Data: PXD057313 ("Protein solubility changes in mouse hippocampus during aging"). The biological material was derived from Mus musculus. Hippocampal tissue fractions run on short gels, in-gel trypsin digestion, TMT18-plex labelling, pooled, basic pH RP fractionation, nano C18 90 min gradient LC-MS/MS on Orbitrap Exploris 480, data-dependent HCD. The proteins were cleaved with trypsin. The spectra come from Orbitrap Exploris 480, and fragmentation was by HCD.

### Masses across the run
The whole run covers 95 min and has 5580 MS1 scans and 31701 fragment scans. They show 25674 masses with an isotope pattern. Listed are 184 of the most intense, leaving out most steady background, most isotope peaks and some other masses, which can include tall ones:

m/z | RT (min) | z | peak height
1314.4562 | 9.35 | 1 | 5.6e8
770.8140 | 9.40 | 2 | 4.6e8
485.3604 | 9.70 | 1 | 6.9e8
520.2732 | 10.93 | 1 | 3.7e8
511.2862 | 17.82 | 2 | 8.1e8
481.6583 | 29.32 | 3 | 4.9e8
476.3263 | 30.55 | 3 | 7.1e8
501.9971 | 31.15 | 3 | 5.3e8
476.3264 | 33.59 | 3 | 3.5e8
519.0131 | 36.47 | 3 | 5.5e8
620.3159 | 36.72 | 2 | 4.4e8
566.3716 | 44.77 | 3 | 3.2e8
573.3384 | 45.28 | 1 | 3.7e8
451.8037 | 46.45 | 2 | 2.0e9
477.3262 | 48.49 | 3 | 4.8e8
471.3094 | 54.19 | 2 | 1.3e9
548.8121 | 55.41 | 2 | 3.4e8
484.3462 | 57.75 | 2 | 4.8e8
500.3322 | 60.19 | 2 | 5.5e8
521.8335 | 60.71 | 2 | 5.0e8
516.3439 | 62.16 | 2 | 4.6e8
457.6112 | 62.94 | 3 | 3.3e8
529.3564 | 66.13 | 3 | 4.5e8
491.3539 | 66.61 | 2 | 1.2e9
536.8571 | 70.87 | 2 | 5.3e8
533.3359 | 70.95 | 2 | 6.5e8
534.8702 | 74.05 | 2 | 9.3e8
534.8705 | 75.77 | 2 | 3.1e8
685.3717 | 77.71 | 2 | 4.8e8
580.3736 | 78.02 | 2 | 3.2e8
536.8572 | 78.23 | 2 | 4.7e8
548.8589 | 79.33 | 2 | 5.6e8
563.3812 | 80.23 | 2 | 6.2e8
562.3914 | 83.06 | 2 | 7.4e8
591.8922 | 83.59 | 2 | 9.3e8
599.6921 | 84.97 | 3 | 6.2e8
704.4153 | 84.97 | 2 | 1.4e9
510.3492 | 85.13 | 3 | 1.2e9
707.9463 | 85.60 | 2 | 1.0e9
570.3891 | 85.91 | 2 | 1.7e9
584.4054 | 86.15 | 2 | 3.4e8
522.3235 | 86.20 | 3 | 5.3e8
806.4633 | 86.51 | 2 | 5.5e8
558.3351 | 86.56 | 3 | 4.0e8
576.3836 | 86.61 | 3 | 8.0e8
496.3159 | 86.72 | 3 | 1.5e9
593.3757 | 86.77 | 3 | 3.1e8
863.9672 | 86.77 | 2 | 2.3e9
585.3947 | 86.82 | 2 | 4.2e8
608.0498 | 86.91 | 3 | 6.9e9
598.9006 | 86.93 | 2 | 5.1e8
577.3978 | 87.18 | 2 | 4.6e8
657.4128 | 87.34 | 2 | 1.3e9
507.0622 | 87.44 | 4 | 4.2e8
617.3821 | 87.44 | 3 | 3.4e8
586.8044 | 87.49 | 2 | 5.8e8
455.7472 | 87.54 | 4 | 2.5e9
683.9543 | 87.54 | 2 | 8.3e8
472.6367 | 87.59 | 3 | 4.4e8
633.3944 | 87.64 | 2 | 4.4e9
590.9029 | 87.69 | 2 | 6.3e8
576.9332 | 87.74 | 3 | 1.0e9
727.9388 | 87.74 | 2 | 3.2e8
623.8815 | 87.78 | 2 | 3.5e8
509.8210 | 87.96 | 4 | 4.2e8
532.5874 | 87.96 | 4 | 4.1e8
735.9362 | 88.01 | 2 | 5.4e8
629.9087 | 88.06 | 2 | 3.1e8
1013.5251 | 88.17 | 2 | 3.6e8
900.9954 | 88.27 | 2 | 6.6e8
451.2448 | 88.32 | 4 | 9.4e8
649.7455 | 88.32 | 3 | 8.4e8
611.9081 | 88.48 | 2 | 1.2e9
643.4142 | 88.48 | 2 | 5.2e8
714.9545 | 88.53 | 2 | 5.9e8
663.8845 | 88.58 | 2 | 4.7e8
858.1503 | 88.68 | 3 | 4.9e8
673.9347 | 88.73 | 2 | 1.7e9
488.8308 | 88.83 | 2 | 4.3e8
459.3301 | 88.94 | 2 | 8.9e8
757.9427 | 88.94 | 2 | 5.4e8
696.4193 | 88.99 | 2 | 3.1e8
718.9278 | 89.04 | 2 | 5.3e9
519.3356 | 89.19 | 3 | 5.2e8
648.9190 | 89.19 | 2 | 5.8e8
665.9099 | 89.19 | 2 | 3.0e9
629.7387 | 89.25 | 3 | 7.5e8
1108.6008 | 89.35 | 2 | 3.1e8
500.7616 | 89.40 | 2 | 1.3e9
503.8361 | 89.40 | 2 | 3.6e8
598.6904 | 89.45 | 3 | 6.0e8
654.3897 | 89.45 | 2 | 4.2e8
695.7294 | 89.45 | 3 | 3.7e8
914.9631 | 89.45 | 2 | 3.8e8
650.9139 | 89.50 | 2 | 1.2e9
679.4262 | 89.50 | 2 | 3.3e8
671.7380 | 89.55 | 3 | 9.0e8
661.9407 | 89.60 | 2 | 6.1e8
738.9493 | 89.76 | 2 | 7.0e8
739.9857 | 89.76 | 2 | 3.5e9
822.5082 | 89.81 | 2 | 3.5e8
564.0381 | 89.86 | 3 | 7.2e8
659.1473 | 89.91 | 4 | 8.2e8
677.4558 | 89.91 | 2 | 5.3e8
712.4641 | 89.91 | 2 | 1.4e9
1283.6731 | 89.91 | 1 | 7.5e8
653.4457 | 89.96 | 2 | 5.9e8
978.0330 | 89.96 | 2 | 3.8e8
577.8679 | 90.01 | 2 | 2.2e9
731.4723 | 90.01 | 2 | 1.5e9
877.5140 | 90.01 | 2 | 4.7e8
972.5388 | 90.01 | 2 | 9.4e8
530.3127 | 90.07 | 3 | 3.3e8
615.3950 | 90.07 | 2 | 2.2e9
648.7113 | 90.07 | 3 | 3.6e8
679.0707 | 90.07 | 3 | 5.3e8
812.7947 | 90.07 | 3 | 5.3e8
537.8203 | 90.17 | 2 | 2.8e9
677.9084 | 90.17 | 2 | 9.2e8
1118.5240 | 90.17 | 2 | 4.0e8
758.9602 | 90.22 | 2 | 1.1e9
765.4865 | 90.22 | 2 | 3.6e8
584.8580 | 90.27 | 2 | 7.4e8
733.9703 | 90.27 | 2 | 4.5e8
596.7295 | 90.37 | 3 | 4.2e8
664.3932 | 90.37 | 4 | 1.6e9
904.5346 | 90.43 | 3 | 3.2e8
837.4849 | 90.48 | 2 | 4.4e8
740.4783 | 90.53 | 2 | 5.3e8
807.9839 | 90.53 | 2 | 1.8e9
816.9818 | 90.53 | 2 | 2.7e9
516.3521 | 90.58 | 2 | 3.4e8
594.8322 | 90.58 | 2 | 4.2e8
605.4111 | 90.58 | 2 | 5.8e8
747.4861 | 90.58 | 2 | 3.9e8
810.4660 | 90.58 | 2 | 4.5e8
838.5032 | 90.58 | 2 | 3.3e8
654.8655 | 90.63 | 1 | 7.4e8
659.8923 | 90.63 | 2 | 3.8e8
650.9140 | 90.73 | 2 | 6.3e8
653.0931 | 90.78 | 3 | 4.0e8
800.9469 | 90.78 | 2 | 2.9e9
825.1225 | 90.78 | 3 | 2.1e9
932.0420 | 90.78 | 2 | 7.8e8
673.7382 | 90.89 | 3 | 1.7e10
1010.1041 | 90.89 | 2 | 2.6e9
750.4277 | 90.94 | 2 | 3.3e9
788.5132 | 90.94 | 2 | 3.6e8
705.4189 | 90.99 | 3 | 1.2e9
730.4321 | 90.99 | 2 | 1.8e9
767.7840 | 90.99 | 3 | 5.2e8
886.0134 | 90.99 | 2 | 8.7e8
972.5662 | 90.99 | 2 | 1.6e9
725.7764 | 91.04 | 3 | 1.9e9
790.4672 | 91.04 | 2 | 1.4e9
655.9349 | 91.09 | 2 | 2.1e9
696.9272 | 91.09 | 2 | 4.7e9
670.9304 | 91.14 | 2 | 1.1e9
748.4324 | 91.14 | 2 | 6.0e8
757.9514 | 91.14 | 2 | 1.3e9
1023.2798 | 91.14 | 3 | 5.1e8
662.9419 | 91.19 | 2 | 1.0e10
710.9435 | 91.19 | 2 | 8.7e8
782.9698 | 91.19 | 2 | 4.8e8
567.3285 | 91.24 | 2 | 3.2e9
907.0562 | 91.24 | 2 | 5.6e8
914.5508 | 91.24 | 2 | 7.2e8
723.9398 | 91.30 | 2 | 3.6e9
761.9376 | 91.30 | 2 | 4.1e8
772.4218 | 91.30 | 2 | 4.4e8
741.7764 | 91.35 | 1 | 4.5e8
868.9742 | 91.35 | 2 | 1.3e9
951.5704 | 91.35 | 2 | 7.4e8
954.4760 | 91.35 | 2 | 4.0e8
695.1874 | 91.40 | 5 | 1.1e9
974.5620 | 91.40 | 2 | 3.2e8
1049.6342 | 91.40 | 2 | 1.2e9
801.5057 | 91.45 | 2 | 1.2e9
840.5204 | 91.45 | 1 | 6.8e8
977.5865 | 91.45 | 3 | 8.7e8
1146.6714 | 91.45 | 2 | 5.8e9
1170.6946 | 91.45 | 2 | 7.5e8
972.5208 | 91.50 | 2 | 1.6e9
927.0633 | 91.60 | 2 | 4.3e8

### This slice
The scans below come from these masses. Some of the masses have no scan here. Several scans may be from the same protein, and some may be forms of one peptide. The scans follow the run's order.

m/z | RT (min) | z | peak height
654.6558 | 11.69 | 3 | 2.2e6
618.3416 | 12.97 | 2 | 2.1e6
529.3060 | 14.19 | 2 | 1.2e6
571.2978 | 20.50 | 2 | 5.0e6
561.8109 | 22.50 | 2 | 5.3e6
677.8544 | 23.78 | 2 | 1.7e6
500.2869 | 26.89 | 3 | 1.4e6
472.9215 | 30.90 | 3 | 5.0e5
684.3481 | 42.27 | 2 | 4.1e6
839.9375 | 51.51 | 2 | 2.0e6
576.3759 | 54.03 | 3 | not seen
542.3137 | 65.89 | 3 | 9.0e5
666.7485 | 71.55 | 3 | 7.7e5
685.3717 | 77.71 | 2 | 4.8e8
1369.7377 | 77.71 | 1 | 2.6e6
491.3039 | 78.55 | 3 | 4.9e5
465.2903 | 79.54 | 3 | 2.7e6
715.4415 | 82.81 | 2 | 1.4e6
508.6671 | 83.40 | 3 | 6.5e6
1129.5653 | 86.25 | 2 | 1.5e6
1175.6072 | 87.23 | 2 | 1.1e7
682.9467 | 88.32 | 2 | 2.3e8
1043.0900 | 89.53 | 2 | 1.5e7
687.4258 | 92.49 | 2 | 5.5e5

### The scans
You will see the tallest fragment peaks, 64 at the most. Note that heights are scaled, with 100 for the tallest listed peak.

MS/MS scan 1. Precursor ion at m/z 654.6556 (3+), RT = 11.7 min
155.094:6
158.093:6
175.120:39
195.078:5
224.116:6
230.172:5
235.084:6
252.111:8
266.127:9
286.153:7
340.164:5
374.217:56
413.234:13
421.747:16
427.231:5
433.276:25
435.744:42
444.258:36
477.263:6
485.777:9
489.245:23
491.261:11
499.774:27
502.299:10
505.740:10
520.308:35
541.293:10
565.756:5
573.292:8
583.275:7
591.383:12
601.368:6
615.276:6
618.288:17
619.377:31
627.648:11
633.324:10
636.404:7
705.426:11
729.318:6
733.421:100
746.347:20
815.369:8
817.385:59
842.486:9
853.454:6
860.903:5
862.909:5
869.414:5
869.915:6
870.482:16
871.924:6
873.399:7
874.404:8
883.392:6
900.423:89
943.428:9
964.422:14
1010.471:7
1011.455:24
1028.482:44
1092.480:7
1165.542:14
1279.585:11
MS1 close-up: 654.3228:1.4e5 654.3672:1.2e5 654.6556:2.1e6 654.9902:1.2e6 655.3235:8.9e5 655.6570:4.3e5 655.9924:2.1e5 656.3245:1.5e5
Best hit: (+304.21)-QSVNHQM(+15.99)AQEDAQR
Assignment confidence: confident, 99%
Protein: Annexin A7 (Anxa7, Q07076)
Explained peaks: y1 175.120; y3 374.217; y4 489.245; y5 618.288; y6 746.347; y7 817.385; y8 964.422; y9 1092.480; y10++ 615.276; b1 433.276; b2 520.308; b3 619.377; b4 733.421; b5 870.482; b5++ 435.744; b6++ 499.774; b7++ 573.292; y1-NH3 158.093; y2-NH3 286.153; y6-NH3 729.318; y8-CH4SO 900.423; y9-CH4SO 1028.482; y10-CH4SO 1165.542; y10-CH4SO++ 583.275; y11-CH4SO 1279.585; b2-H2O 502.299; b3-H2O 601.368; b5-NH3 853.454; b5-NH3++ 427.231; b6-NH3++ 491.261; a3 591.383; a4 705.426; a5 842.486; precursor-CH4SO+++ 633.324; int NH-CO 224.116; int NH 252.111; int HQ 266.127

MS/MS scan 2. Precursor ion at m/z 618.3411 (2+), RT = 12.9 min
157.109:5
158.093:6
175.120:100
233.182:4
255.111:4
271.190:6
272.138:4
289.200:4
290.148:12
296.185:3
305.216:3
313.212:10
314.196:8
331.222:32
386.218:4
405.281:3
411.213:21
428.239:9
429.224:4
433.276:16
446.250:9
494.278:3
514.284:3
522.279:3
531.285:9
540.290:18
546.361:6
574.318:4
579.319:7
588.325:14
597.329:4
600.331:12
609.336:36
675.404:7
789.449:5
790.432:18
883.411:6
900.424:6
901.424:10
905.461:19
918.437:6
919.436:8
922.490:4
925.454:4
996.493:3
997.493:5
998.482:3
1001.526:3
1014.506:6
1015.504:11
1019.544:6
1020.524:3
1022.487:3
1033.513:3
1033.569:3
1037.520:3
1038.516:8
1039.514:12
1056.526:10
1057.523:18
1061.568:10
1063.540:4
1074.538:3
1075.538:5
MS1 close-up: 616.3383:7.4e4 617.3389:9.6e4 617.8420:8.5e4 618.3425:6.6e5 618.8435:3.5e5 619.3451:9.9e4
Best hit: (+304.21)-QLEDDRR
Assignment confidence: confident, 99%
Protein: Paralemmin-1 (Palm, Q9Z0P4)
Explained peaks: y1 175.120; y2 331.222; y3 446.250; b1 433.276; b2 546.361; b3 675.404; b4 790.432; b5 905.461; b6 1061.568; b6++ 531.285; y1-H2O 157.109; y1-NH3 158.093; y2-H2O 313.212; y2-NH3 314.196; y3-H2O 428.239; y3-NH3 429.224; y4-H2O++ 272.138; b6-H2O++ 522.279; a1 405.281; a6 1033.569; precursor-H2O++ 609.336; cleaved tag 305.216

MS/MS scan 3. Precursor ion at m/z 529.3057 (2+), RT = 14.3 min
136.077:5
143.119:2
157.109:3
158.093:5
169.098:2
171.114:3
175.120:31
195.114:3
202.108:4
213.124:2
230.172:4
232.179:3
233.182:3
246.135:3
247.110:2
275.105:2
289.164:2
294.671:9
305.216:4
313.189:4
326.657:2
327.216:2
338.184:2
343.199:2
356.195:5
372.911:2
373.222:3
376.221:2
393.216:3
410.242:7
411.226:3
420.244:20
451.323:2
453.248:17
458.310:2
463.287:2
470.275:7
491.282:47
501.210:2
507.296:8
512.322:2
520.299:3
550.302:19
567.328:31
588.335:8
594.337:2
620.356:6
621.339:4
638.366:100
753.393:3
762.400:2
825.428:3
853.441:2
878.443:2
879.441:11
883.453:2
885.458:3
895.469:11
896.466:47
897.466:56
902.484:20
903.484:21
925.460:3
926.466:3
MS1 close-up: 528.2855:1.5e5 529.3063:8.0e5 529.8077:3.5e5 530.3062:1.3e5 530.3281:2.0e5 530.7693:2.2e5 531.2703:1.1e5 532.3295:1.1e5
Best hit: (+304.21)-DAPPPTR
Assignment confidence: confident, 98%
Protein: U1 small nuclear ribonucleoprotein 70 kDa (Snrnp70, Q62376)
Explained peaks: y1 175.120; y3 373.222; y4 470.275; y5 567.328; y6 638.366; b1 420.244; b2 491.282; b3 588.335; y1-H2O 157.109; y1-NH3 158.093; y3-NH3 356.195; y4-NH3 453.248; y5-NH3 550.302; y6-H2O 620.356; y6-NH3 621.339; a2 463.287; precursor-H2O++ 520.299; int AP 169.098; int PP 195.114; int PPPT 393.216; cleaved tag 305.216

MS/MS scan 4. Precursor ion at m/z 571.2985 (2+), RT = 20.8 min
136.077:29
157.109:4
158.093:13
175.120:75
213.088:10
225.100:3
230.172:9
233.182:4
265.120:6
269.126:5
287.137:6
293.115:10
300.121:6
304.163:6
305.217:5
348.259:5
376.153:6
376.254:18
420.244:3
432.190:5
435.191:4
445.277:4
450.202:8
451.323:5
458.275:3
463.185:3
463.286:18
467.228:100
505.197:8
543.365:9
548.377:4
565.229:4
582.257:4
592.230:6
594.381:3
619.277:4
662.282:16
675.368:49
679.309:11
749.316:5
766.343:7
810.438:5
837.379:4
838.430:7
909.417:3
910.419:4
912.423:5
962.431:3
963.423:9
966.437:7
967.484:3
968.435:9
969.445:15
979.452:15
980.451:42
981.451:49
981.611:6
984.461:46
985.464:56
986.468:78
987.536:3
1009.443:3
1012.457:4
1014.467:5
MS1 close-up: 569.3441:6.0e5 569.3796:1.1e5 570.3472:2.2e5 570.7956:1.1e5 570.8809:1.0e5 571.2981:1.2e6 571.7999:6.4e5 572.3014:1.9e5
Best hit: (+304.21)-ASPDYER
Assignment confidence: confident, 99%
Protein: Aldehyde dehydrogenase family 3 member A2 (Aldh3a2, P47740)
Explained peaks: y1 175.120; y2 304.163; y3 467.228; y4 582.257; y5 679.309; y6 766.343; b1 376.254; b2 463.286; b4 675.368; b5 838.430; b6 967.484; y1-H2O 157.109; y1-NH3 158.093; y2-NH3 287.137; y3-NH3 450.202; y4-NH3 565.229; y5-NH3 662.282; y6-NH3 749.316; b2-H2O 445.277; a1 348.259; a5 810.438; int PD 213.088; int YE-CO 265.120; int YE 293.115; int SPD 300.121; int PDY 376.153; int SPDY 463.185; int PDYE 505.197; immonium Y 136.077; cleaved tag 305.217

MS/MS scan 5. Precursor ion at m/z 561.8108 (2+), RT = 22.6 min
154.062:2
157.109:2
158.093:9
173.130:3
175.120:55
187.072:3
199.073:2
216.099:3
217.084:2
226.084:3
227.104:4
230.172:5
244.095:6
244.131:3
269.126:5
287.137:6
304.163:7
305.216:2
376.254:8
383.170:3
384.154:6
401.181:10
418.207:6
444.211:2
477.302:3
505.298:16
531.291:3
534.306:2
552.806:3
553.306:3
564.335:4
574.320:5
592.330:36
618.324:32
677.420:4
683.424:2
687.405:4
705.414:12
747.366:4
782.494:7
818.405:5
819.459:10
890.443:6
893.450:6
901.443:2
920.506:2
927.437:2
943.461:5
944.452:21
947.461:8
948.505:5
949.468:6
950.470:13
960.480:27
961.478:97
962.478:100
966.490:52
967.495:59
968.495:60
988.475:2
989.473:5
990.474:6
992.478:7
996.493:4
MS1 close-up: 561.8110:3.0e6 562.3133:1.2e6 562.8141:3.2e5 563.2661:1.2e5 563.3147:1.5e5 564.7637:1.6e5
Best hit: (+304.21)-AESINER
Assignment confidence: confident, 99%
Protein: Intersectin-1 (Itsn1, Q9Z0R4)
Explained peaks: y1 175.120; y2 304.163; y3 418.207; y4 531.291; y5 618.324; y6 747.366; b1 376.254; b2 505.298; b3 592.330; b4 705.414; b5 819.459; b6 948.505; y1-H2O 157.109; y1-NH3 158.093; y2-NH3 287.137; y3-NH3 401.181; b3-H2O 574.320; b4-H2O 687.405; a2 477.302; a3 564.335; a4 677.420; a6 920.506; precursor-H2O++ 552.806; int ESIN 444.211; cleaved tag 305.216; precursor-H2O++ isotope 553.306

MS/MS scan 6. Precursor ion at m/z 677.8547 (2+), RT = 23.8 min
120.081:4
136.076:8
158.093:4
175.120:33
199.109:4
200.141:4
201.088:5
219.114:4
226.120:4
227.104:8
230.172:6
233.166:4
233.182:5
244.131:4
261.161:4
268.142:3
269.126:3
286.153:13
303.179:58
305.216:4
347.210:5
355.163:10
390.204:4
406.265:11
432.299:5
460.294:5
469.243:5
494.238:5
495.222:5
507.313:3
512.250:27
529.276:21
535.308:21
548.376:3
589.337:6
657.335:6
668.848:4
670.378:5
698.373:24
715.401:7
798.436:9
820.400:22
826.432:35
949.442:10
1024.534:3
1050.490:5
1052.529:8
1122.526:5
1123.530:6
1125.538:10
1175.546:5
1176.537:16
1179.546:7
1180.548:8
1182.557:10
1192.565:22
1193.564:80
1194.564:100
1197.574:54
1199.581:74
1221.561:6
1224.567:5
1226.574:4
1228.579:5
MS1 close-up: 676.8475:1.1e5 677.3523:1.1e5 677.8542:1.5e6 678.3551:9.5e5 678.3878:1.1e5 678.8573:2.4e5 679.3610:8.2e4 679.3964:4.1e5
Best hit: (+304.21)-TEYQPEQR
Assignment confidence: confident, 99%
Protein: Neuronal vesicle trafficking-associated protein 2 (Nsg2, P47759)
Explained peaks: y1 175.120; y2 303.179; y4 529.276; y5 657.335; y6 820.400; y7 949.442; b1 406.265; b2 535.308; b3 698.373; b4 826.432; b6 1052.529; y1-NH3 158.093; y2-NH3 286.153; y4-NH3 512.250; a2 507.313; a3 670.378; a4 798.436; a6 1024.534; precursor-H2O++ 668.848; int QPE 355.163; immonium Y 136.076; cleaved tag 305.216

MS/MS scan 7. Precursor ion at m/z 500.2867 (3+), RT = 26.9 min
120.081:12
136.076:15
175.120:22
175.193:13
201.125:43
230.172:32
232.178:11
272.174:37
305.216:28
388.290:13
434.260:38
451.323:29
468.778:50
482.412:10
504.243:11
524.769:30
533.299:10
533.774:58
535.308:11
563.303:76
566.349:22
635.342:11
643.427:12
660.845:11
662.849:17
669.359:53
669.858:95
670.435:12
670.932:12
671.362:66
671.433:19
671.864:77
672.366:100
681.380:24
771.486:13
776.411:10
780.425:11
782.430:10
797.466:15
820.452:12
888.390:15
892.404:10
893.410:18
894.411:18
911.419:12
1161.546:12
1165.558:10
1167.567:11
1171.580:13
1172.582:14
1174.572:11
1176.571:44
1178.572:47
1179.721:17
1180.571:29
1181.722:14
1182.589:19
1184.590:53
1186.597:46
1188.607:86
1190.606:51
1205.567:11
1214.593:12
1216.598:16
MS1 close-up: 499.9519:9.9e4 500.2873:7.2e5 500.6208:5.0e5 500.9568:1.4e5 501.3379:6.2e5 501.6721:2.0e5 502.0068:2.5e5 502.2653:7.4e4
Best hit: (+304.21)-EEVRDDK(+304.21)
Assignment confidence: confident, 98%
Protein: Liprin-alpha 1 (Ppfia1, B8QI33)
Explained peaks: y1 451.323; y2 566.349; y3 681.380; y5++ 468.778; y6++ 533.299; b1 434.260; b2 563.303; b6++ 524.769; y4-NH3 820.452; a2 535.308; cleaved tag 305.216

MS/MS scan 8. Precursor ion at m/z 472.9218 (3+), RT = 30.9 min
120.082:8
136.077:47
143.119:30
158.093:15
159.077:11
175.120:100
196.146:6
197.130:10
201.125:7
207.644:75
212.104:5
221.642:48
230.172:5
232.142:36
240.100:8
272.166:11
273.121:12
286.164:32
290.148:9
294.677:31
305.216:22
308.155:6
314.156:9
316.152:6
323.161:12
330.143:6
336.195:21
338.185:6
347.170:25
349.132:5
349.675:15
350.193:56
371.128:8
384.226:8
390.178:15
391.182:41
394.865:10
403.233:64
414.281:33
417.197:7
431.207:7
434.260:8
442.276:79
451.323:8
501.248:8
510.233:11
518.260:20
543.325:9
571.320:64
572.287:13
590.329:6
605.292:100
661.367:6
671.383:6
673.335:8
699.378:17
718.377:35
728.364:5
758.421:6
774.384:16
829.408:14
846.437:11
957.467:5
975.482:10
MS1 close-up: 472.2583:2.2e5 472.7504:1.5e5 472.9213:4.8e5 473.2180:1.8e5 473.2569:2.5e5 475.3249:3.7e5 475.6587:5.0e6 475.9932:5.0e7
Best hit: (+304.21)-HEQISDLDR
Assignment confidence: confident, 99%
Protein: Tripeptidyl-peptidase 2 (Tpp2, Q64514)
Explained peaks: y1 175.120; y2 290.148; y3 403.233; y4 518.260; y5 605.292; y6 718.377; y7 846.437; y8 975.482; b1 442.276; b1++ 221.642; b2 571.320; b2++ 286.164; b3 699.378; b3++ 350.193; y1-NH3 158.093; y2-NH3 273.121; y7-NH3 829.408; y8-H2O 957.467; a1 414.281; a2 543.325; a3 671.383; int IS 201.125; int ISD 316.152; cleaved tag 305.216

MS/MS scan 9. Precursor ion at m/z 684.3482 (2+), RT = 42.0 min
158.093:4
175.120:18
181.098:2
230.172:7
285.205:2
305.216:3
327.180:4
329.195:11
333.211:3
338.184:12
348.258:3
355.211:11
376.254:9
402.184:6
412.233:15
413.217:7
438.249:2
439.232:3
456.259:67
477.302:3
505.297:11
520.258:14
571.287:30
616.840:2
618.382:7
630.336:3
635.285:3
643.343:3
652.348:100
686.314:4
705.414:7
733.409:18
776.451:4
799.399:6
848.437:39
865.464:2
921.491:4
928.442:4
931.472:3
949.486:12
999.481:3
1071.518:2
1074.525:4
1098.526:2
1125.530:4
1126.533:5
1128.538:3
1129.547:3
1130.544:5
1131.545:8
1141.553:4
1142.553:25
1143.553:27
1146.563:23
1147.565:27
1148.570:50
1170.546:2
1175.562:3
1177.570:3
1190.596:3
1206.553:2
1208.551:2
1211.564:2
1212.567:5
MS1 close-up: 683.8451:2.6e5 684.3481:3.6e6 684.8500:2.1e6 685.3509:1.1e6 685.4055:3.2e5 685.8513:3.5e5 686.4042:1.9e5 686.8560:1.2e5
Best hit: (+304.21)-AELDDTPM(+15.99)R
Assignment confidence: confident, 99%
Protein: Splicing factor, proline- and glutamine-rich (Sfpq, Q8VIJ6)
Explained peaks: y1 175.120; y4 520.258; y5 635.285; b1 376.254; b2 505.297; b3 618.382; b4 733.409; b5 848.437; b6 949.486; y1-NH3 158.093; y3-CH4SO 355.211; y3-NH3 402.184; y4-CH4SO 456.259; y5-CH4SO 571.287; y6-CH4SO 686.314; y7-CH4SO 799.399; y8-CH4SO 928.442; b6-H2O 931.472; b8-H2O 1175.562; a1 348.258; a2 477.302; a4 705.414; a6 921.491; precursor-CH4SO++ 652.348; cleaved tag 305.216

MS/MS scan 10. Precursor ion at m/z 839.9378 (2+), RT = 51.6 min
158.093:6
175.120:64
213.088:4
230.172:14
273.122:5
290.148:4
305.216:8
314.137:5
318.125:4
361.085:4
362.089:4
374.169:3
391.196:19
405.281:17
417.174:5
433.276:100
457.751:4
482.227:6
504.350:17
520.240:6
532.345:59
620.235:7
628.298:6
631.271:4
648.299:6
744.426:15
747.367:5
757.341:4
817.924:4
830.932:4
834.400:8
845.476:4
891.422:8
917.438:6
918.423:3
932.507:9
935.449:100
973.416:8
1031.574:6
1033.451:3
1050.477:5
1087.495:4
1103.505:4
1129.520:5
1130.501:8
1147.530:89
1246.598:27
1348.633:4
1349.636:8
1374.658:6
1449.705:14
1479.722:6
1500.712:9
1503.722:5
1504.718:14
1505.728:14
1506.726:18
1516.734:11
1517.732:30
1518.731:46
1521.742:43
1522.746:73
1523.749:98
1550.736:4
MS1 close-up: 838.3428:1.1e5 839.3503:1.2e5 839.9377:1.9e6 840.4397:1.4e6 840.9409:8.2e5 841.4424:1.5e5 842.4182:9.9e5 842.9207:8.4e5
Best hit: (+304.21)-QVPDTSVQETDR
Assignment confidence: confident, 99%
Protein: ER membrane protein complex subunit 4 (Emc4, Q9CZX9)
Explained peaks: y1 175.120; y2 290.148; y3 391.196; y4 520.240; y5 648.299; y6 747.367; y7 834.400; y8 935.449; y9 1050.477; y10 1147.530; y11 1246.598; b1 433.276; b2 532.345; b4 744.426; b5 845.476; b6 932.507; b7 1031.574; y1-NH3 158.093; y2-NH3 273.122; y3-NH3 374.169; y5-NH3 631.271; y8-H2O 917.438; y8-NH3 918.423; y9-NH3 1033.451; y10-H2O 1129.520; y10-NH3 1130.501; a1 405.281; a2 504.350; precursor-H2O++ 830.932; int PD 213.088; int PDT 314.137; int PDTSVQ 628.298; cleaved tag 305.216

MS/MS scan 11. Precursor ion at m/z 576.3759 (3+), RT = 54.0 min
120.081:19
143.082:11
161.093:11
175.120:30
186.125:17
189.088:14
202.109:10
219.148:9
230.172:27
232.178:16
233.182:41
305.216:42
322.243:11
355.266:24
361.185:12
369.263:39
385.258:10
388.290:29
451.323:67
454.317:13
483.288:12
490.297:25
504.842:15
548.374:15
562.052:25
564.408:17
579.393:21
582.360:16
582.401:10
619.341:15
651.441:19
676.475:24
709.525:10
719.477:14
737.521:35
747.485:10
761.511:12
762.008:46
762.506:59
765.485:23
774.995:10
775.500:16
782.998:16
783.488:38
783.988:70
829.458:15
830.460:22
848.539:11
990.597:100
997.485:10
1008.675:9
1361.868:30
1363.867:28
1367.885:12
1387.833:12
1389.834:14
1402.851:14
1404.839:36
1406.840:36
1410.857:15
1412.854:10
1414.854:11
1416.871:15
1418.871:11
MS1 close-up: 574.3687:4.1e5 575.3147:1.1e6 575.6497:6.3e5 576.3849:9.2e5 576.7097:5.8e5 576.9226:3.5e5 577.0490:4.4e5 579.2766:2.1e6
Best hit: (+304.21)-K(+304.21)PQNSLK(+304.21)
Assignment confidence: confident, 98%
Protein: Diacylglycerol kinase iota (Dgki, D3YWQ0)
Explained peaks: y1 451.323; y2 564.408; y3 651.441; y4 765.485; y6 990.597; b1 737.521; b1++ 369.263; b5++ 582.360; a1 709.525; cleaved tag 305.216

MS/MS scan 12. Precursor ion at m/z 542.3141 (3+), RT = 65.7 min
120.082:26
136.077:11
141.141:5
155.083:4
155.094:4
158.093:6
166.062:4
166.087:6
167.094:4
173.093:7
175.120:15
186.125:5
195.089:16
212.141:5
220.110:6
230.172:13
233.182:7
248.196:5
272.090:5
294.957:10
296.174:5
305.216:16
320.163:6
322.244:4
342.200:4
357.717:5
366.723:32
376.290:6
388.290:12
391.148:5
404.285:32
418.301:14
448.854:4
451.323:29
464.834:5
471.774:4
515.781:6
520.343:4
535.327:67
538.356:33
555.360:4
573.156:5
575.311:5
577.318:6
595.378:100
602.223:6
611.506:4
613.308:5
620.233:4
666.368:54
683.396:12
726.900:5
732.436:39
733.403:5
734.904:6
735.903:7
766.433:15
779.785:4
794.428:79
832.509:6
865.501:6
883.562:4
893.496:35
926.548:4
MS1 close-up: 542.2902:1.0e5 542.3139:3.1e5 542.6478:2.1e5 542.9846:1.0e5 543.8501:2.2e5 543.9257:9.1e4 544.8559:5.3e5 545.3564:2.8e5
Best hit: (+304.21)-VMMQVHGSK(+304.21)
Assignment confidence: confident, 99%
Protein: Mitochondrial adenyl nucleotide antiporter SLC25A24 (Slc25a24, Q8BMD8)
Explained peaks: y1 451.323; y2 538.356; y3 595.378; y4 732.436; y4++ 366.723; b1 404.285; b2 535.327; b3 666.368; b4 794.428; b5 893.496; b6++ 515.781; y2-H2O 520.343; y4-H2O++ 357.717; y6-NH3++ 471.774; a1 376.290; a4 766.433; a5 865.501; int HG-CO 167.094; int HG 195.089; int MMQ 391.148; cleaved tag 305.216

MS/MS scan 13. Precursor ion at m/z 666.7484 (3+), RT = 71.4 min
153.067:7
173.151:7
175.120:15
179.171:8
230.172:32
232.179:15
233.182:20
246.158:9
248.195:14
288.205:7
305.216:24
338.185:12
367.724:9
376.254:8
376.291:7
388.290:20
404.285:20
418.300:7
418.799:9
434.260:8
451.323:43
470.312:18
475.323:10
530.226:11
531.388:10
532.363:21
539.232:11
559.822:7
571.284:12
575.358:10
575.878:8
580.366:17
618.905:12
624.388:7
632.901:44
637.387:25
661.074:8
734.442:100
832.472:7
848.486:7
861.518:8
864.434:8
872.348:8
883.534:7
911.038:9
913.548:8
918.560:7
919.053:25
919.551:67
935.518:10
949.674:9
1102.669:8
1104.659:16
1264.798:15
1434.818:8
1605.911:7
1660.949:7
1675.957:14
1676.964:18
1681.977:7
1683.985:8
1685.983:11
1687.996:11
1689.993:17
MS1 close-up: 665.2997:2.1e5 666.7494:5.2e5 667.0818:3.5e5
Best hit: (+304.21)-VK(+304.21)LNSNPGEK(+304.21)
Assignment confidence: confident, 99%
Protein: Neuronal vesicle trafficking-associated protein 2 (Nsg2, P47759)
Explained peaks: y1 451.323; y2 580.366; y3 637.387; y4 734.442; y4++ 367.724; y5 848.486; y6 935.518; b1 404.285; b2++ 418.799; b3 949.674; b4++ 532.363; b5++ 575.878; b6 1264.798; b6++ 632.901; b6-NH3++ 624.388; a1 376.291; precursor-NH3+++ 661.074; cleaved tag 305.216

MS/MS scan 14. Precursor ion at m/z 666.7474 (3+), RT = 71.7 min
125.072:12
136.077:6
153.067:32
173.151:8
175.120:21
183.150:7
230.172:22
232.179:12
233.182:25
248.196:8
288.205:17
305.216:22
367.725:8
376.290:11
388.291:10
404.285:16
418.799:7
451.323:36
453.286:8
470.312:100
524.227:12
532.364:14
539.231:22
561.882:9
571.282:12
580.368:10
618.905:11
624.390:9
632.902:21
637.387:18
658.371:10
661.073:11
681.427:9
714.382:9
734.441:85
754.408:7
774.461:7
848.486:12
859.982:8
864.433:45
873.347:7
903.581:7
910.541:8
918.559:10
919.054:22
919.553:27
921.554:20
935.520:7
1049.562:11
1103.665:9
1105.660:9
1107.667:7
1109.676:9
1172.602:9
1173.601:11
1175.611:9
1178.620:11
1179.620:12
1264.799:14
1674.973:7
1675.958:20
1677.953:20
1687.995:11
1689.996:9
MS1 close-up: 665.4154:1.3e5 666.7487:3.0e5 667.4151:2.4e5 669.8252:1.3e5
The same precursor as scan 13 and at about the same time. Recurring here: scan 13's b6++, y1, y2, y3, y4, y4++, y5 and y6.
Best hit: (+304.21)-VK(+304.21)LNSNPGEK(+304.21)
Assignment confidence: confident, 99%
Protein: Neuronal vesicle trafficking-associated protein 2 (Nsg2, P47759)
Explained peaks: y1 451.323; y2 580.368; y3 637.387; y4 734.441; y4++ 367.725; y5 848.486; y6 935.520; y7 1049.562; b1 404.285; b2++ 418.799; b4++ 532.364; b6 1264.799; b6++ 632.902; b7++ 681.427; b9++ 774.461; b6-NH3++ 624.390; a1 376.290; precursor-NH3+++ 661.073; cleaved tag 305.216

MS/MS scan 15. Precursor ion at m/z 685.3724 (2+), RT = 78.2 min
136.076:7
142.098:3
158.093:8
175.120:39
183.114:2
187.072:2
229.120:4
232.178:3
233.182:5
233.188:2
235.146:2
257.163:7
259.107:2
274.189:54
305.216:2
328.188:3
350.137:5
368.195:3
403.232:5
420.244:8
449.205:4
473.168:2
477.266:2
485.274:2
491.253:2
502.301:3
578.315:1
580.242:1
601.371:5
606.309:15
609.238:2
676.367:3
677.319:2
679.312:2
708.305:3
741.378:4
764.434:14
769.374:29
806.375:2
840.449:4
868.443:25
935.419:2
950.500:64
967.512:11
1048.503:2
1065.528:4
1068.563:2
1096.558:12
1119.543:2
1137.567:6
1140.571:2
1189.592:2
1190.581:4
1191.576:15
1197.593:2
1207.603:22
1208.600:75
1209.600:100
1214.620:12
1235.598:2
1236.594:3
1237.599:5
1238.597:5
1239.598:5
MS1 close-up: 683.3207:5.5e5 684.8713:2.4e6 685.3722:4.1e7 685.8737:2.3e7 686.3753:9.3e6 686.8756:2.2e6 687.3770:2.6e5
Best hit: (+304.21)-DGEYVVEVR
Assignment confidence: confident, 99%
Protein: Contactin-1 (Cntn1, P12960)
Explained peaks: y1 175.120; y2 274.189; y3 403.232; y4 502.301; y5 601.371; y6 764.434; y8 950.500; b1 420.244; b2 477.266; b3 606.309; b4 769.374; b5 868.443; b6 967.512; b7 1096.558; y1-NH3 158.093; y2-NH3 257.163; y4-NH3 485.274; a3 578.315; a4 741.378; a5 840.449; a7 1068.563; precursor-H2O++ 676.367; int GE 187.072; int VE 229.120; int VVE 328.188; int GEY 350.137; int GEYV 449.205; int EYVV 491.253; immonium Y 136.076; cleaved tag 305.216

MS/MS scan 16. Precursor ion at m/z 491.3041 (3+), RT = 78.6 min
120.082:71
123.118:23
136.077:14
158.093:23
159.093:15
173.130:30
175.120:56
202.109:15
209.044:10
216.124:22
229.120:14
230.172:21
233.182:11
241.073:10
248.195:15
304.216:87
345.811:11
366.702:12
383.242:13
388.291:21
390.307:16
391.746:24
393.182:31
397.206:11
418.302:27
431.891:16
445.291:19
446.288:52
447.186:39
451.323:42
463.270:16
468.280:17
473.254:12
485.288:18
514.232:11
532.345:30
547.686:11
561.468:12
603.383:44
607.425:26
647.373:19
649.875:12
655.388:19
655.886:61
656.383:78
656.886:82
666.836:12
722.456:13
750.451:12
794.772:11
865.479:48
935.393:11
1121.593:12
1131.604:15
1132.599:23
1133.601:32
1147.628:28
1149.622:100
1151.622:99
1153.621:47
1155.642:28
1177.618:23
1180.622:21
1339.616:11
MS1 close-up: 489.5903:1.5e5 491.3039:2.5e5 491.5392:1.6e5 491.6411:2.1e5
Best hit: (+304.21)-LNAFDK(+304.21)R
Assignment confidence: confident, 98%
Protein: Small subunit processome component 20 homolog (Utp20, Q5XG71)
Explained peaks: y1 175.120; y2 607.425; y2++ 304.216; y3 722.456; b1 418.302; b2 532.345; b3 603.383; b4 750.451; b5 865.479; y1-NH3 158.093; a1 390.307; immonium F 120.082

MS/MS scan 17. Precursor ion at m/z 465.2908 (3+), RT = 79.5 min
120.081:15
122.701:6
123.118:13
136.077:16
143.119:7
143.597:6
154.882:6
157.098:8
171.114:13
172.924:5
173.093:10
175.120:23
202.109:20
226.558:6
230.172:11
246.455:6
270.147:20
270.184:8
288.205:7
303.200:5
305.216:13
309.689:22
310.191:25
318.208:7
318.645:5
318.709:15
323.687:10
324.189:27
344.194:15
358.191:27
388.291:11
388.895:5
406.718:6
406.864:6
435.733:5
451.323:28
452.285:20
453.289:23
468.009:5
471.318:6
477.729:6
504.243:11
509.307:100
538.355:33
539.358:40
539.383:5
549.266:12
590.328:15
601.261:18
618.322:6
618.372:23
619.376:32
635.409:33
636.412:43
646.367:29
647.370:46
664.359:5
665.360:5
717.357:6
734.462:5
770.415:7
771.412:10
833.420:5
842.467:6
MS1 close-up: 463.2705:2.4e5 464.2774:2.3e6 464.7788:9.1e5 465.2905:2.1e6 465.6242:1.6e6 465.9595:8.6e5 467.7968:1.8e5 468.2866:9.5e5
Best hit: (+304.21)-FGHIPSK(+304.21)
Assignment confidence: fairly confident, 95%
Protein: Nuclear pore complex protein Nup98-Nup96 (Nup98, Q6PFD9)
Explained peaks: y1 451.323; y2 538.355; y3 635.409; y3++ 318.208; b1 452.285; b2 509.307; b3 646.367; b3++ 323.687; a3 618.372; immonium F 120.081; cleaved tag 305.216

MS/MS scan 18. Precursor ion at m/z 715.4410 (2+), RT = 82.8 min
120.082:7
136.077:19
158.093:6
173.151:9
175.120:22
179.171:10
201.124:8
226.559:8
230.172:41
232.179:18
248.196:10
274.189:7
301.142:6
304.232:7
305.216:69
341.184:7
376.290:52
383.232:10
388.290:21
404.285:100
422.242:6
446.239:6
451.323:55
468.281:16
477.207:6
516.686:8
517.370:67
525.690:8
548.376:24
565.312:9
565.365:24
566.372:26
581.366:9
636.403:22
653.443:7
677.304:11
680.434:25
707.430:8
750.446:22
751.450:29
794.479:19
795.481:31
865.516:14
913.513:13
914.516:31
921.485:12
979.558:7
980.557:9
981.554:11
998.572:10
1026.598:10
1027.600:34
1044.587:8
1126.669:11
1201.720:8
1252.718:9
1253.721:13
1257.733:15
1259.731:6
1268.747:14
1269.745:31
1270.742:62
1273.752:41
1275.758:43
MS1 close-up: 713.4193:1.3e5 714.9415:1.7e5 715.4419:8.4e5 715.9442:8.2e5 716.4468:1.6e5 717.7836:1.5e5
Best hit: (+304.21)-VLYNANK(+304.21)
Assignment confidence: confident, 99%
Protein: Protein PALS1 (Pals1, Q9JLB2)
Explained peaks: y1 451.323; y2 565.365; y3 636.403; y4 750.446; y5 913.513; y6 1026.598; b1 404.285; b2 517.370; b3 680.434; b4 794.479; b5 865.516; b6 979.558; a1 376.290; immonium Y 136.077; cleaved tag 305.216

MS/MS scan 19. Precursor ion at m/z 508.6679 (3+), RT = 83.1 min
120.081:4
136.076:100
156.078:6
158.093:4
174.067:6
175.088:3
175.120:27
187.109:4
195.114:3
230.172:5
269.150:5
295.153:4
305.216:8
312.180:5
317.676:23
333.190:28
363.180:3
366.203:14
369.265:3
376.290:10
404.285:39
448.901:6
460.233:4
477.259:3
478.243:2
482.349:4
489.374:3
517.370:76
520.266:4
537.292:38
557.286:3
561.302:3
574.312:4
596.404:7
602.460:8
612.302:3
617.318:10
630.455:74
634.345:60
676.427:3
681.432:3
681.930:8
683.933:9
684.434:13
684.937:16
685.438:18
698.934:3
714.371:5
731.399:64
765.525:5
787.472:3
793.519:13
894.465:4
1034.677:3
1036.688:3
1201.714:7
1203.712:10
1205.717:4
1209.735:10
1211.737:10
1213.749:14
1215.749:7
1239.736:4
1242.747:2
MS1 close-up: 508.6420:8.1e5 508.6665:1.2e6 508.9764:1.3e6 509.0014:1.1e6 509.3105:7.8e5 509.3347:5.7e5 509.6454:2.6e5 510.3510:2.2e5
Best hit: (+304.21)-K(+304.21)LILDSAR
Assignment confidence: fairly confident, 90%
Protein: Transketolase (Tkt, P40142)
Explained peaks: y1 175.120; y3 333.190; y5 561.302; y7 787.472; b1++ 369.265; b3++ 482.349; b5++ 596.404; y1-NH3 158.093; cleaved tag 305.216

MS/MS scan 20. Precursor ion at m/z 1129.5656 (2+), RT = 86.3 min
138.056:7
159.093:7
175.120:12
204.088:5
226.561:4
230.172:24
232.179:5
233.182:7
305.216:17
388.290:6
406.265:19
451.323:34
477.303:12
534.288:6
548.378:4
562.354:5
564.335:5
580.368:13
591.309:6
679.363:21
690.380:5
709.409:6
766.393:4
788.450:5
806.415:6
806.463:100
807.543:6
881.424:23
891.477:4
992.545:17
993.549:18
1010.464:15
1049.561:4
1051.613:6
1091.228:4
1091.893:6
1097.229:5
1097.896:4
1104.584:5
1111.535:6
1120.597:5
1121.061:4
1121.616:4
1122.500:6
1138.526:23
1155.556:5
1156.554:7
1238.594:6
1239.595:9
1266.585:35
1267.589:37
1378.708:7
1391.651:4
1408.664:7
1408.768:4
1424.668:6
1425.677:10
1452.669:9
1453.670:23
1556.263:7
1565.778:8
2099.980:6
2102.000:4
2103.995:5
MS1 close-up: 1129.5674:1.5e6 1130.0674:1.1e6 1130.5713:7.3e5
Best hit: (+304.21)-TASDSDEQQWPEEK(+304.21)
Assignment confidence: confident, 99%
Protein: Sister chromatid cohesion protein PDS5 homolog B (Pds5b, Q4VA53)
Explained peaks: y1 451.323; y2 580.368; y3 709.409; y4 806.463; y5 992.545; y6 1120.597; b1 406.265; b2 477.303; b3 564.335; b4 679.363; b5 766.393; b6 881.424; b7 1010.464; b8 1138.526; b9 1266.585; b10 1452.669; y2-H2O 562.354; y4-H2O 788.450; a9 1238.594; a10 1424.668; precursor-NH3++ 1121.061; immonium W 159.093; cleaved tag 305.216; y5 isotope 993.549; a9 isotope 1239.595; b9 isotope 1267.589

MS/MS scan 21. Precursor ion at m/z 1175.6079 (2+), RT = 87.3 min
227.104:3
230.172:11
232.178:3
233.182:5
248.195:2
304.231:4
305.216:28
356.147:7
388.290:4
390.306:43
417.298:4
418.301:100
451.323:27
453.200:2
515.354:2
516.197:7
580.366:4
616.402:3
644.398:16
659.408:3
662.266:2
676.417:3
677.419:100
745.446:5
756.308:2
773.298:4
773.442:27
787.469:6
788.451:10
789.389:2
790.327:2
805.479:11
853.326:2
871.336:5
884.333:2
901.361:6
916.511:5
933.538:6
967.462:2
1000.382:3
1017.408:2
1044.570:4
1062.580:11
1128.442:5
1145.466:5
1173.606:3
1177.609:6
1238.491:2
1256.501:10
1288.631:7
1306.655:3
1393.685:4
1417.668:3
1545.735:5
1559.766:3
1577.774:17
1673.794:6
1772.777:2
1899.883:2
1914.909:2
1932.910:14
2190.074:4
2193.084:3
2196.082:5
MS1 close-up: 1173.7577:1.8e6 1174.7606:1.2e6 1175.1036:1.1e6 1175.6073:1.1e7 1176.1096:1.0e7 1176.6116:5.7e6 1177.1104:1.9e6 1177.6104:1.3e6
Best hit: (+304.21)-LPEEPSSEDEQQPEK(+304.21)
Assignment confidence: confident, 99%
Protein: Intersectin-1 (Itsn1, Q9Z0R4)
Explained peaks: y1 451.323; y2 580.366; y3 677.419; y4 805.479; y5 933.538; y6 1062.580; y7 1177.609; y8 1306.655; y9 1393.685; y11 1577.774; y11++ 789.389; y14 1932.910; b1 418.301; b2 515.354; b3 644.398; b4 773.442; b8 1173.606; b9 1288.631; b10 1417.668; b11 1545.735; b12 1673.794; b14 1899.883; y3-H2O 659.408; y4-H2O 787.469; y4-NH3 788.451; y5-NH3 916.511; y11-H2O 1559.766; y14-H2O 1914.909; a1 390.306; a3 616.402; a4 745.446; int PE 227.104; int PEE 356.147; int PEEP 453.200; int PSSED 516.197; cleaved tag 305.216

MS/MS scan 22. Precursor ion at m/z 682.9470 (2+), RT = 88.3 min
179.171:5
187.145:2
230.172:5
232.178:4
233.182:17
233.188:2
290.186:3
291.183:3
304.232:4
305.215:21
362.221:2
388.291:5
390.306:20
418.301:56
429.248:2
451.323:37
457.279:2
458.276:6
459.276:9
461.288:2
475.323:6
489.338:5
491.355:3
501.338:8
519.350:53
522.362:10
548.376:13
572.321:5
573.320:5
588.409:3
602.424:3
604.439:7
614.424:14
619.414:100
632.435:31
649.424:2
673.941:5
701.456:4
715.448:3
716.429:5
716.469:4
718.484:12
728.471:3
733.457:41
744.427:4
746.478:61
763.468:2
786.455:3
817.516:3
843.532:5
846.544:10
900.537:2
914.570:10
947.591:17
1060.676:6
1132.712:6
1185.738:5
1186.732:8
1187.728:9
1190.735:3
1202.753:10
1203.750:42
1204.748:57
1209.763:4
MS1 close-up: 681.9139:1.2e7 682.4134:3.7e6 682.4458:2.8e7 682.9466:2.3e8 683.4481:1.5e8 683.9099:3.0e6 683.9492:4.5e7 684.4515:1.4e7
Best hit: (+304.21)-LALNTPK(+304.21)
Assignment confidence: confident, 99%
Protein: Signal-induced proliferation-associated 1-like protein 3 (Sipa1l3, G3X9J0)
Explained peaks: y1 451.323; y2 548.376; y3 649.424; y4 763.468; y6 947.591; b1 418.301; b2 489.338; b3 602.424; b4 716.469; b5 817.516; b6 914.570; a1 390.306; precursor-H2O++ 673.941; cleaved tag 305.215

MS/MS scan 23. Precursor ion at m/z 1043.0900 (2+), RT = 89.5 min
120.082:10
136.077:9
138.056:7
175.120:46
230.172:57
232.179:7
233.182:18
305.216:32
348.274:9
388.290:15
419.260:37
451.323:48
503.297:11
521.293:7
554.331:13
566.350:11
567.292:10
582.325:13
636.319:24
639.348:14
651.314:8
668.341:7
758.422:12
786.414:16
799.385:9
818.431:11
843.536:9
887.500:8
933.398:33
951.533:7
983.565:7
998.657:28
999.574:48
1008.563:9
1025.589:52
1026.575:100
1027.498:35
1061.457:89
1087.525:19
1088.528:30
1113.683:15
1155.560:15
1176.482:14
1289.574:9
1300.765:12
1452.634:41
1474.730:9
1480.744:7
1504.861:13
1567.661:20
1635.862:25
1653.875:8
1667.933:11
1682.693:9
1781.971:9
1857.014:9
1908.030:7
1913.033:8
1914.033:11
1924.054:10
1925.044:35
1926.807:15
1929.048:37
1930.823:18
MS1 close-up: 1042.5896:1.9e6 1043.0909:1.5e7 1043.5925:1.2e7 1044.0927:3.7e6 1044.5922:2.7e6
Best hit: (+304.21)-NYGFWDK(+304.21)DK(+304.21)
Assignment confidence: confident, 99%
Protein: Hyaluronan and proteoglycan link protein 1 (Hapln1, Q9QUP5)
Explained peaks: y1 451.323; y2 566.350; y3 998.657; y4 1113.683; b1 419.260; b2 582.325; b3 639.348; b4 786.414; b6 1087.525; a2 554.331; a4 758.422; immonium F 120.082; immonium Y 136.077; cleaved tag 305.216

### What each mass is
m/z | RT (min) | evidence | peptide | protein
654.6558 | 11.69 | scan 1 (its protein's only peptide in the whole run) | (+304.21)-QSVNHQM(+15.99)AQEDAQR | Anxa7 (rests on one peptide)
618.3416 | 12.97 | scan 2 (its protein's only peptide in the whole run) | (+304.21)-QLEDDRR | Palm (rests on one peptide)
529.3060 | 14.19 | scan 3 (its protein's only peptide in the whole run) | (+304.21)-DAPPPTR | Snrnp70 (rests on one peptide)
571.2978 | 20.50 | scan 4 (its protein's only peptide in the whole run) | (+304.21)-ASPDYER | Aldh3a2 (rests on one peptide)
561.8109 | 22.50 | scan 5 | (+304.21)-AESINER | Itsn1
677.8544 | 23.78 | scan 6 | (+304.21)-TEYQPEQR | Nsg2
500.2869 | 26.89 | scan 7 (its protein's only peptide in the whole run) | (+304.21)-EEVRDDK(+304.21) | Ppfia1 (rests on one peptide)
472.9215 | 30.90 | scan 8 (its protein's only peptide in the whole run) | (+304.21)-HEQISDLDR | Tpp2 (rests on one peptide)
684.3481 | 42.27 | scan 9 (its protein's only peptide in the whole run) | (+304.21)-AELDDTPM(+15.99)R | Sfpq (rests on one peptide)
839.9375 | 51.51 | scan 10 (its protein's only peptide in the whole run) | (+304.21)-QVPDTSVQETDR | Emc4 (rests on one peptide)
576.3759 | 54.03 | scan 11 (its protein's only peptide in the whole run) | (+304.21)-K(+304.21)PQNSLK(+304.21) | Dgki (rests on one peptide)
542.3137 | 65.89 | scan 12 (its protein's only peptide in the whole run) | (+304.21)-VMMQVHGSK(+304.21) | Slc25a24 (rests on one peptide)
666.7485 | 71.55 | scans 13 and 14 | (+304.21)-VK(+304.21)LNSNPGEK(+304.21) | Nsg2
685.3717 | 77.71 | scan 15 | (+304.21)-DGEYVVEVR | Cntn1
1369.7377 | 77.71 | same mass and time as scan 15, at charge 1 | (+304.21)-DGEYVVEVR | Cntn1
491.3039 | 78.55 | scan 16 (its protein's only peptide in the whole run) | (+304.21)-LNAFDK(+304.21)R | Utp20 (rests on one peptide)
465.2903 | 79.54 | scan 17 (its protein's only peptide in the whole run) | (+304.21)-FGHIPSK(+304.21) | Nup98 (rests on one peptide)
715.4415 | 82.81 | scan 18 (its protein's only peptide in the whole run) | (+304.21)-VLYNANK(+304.21) | Pals1 (rests on one peptide)
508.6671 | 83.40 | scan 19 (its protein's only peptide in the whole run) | (+304.21)-K(+304.21)LILDSAR | Tkt (rests on one peptide)
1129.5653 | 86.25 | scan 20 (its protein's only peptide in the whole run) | (+304.21)-TASDSDEQQWPEEK(+304.21) | Pds5b (rests on one peptide)
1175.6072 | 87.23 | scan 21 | (+304.21)-LPEEPSSEDEQQPEK(+304.21) | Itsn1
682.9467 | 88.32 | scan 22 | (+304.21)-LALNTPK(+304.21) | Sipa1l3
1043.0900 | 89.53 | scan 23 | (+304.21)-NYGFWDK(+304.21)DK(+304.21) | Hapln1
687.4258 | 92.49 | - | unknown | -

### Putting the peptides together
- Scans 5 and 21: 2 peptides of Intersectin-1 (Itsn1, Q9Z0R4). These scans cover residues 329-343 and 1546-1552 of its 1714 residues.
- Scans 6, 13 and 14: 2 peptides of Neuronal vesicle trafficking-associated protein 2 (Nsg2, P47759). These scans cover residues 2-11 and 50-57 of its 171 residues.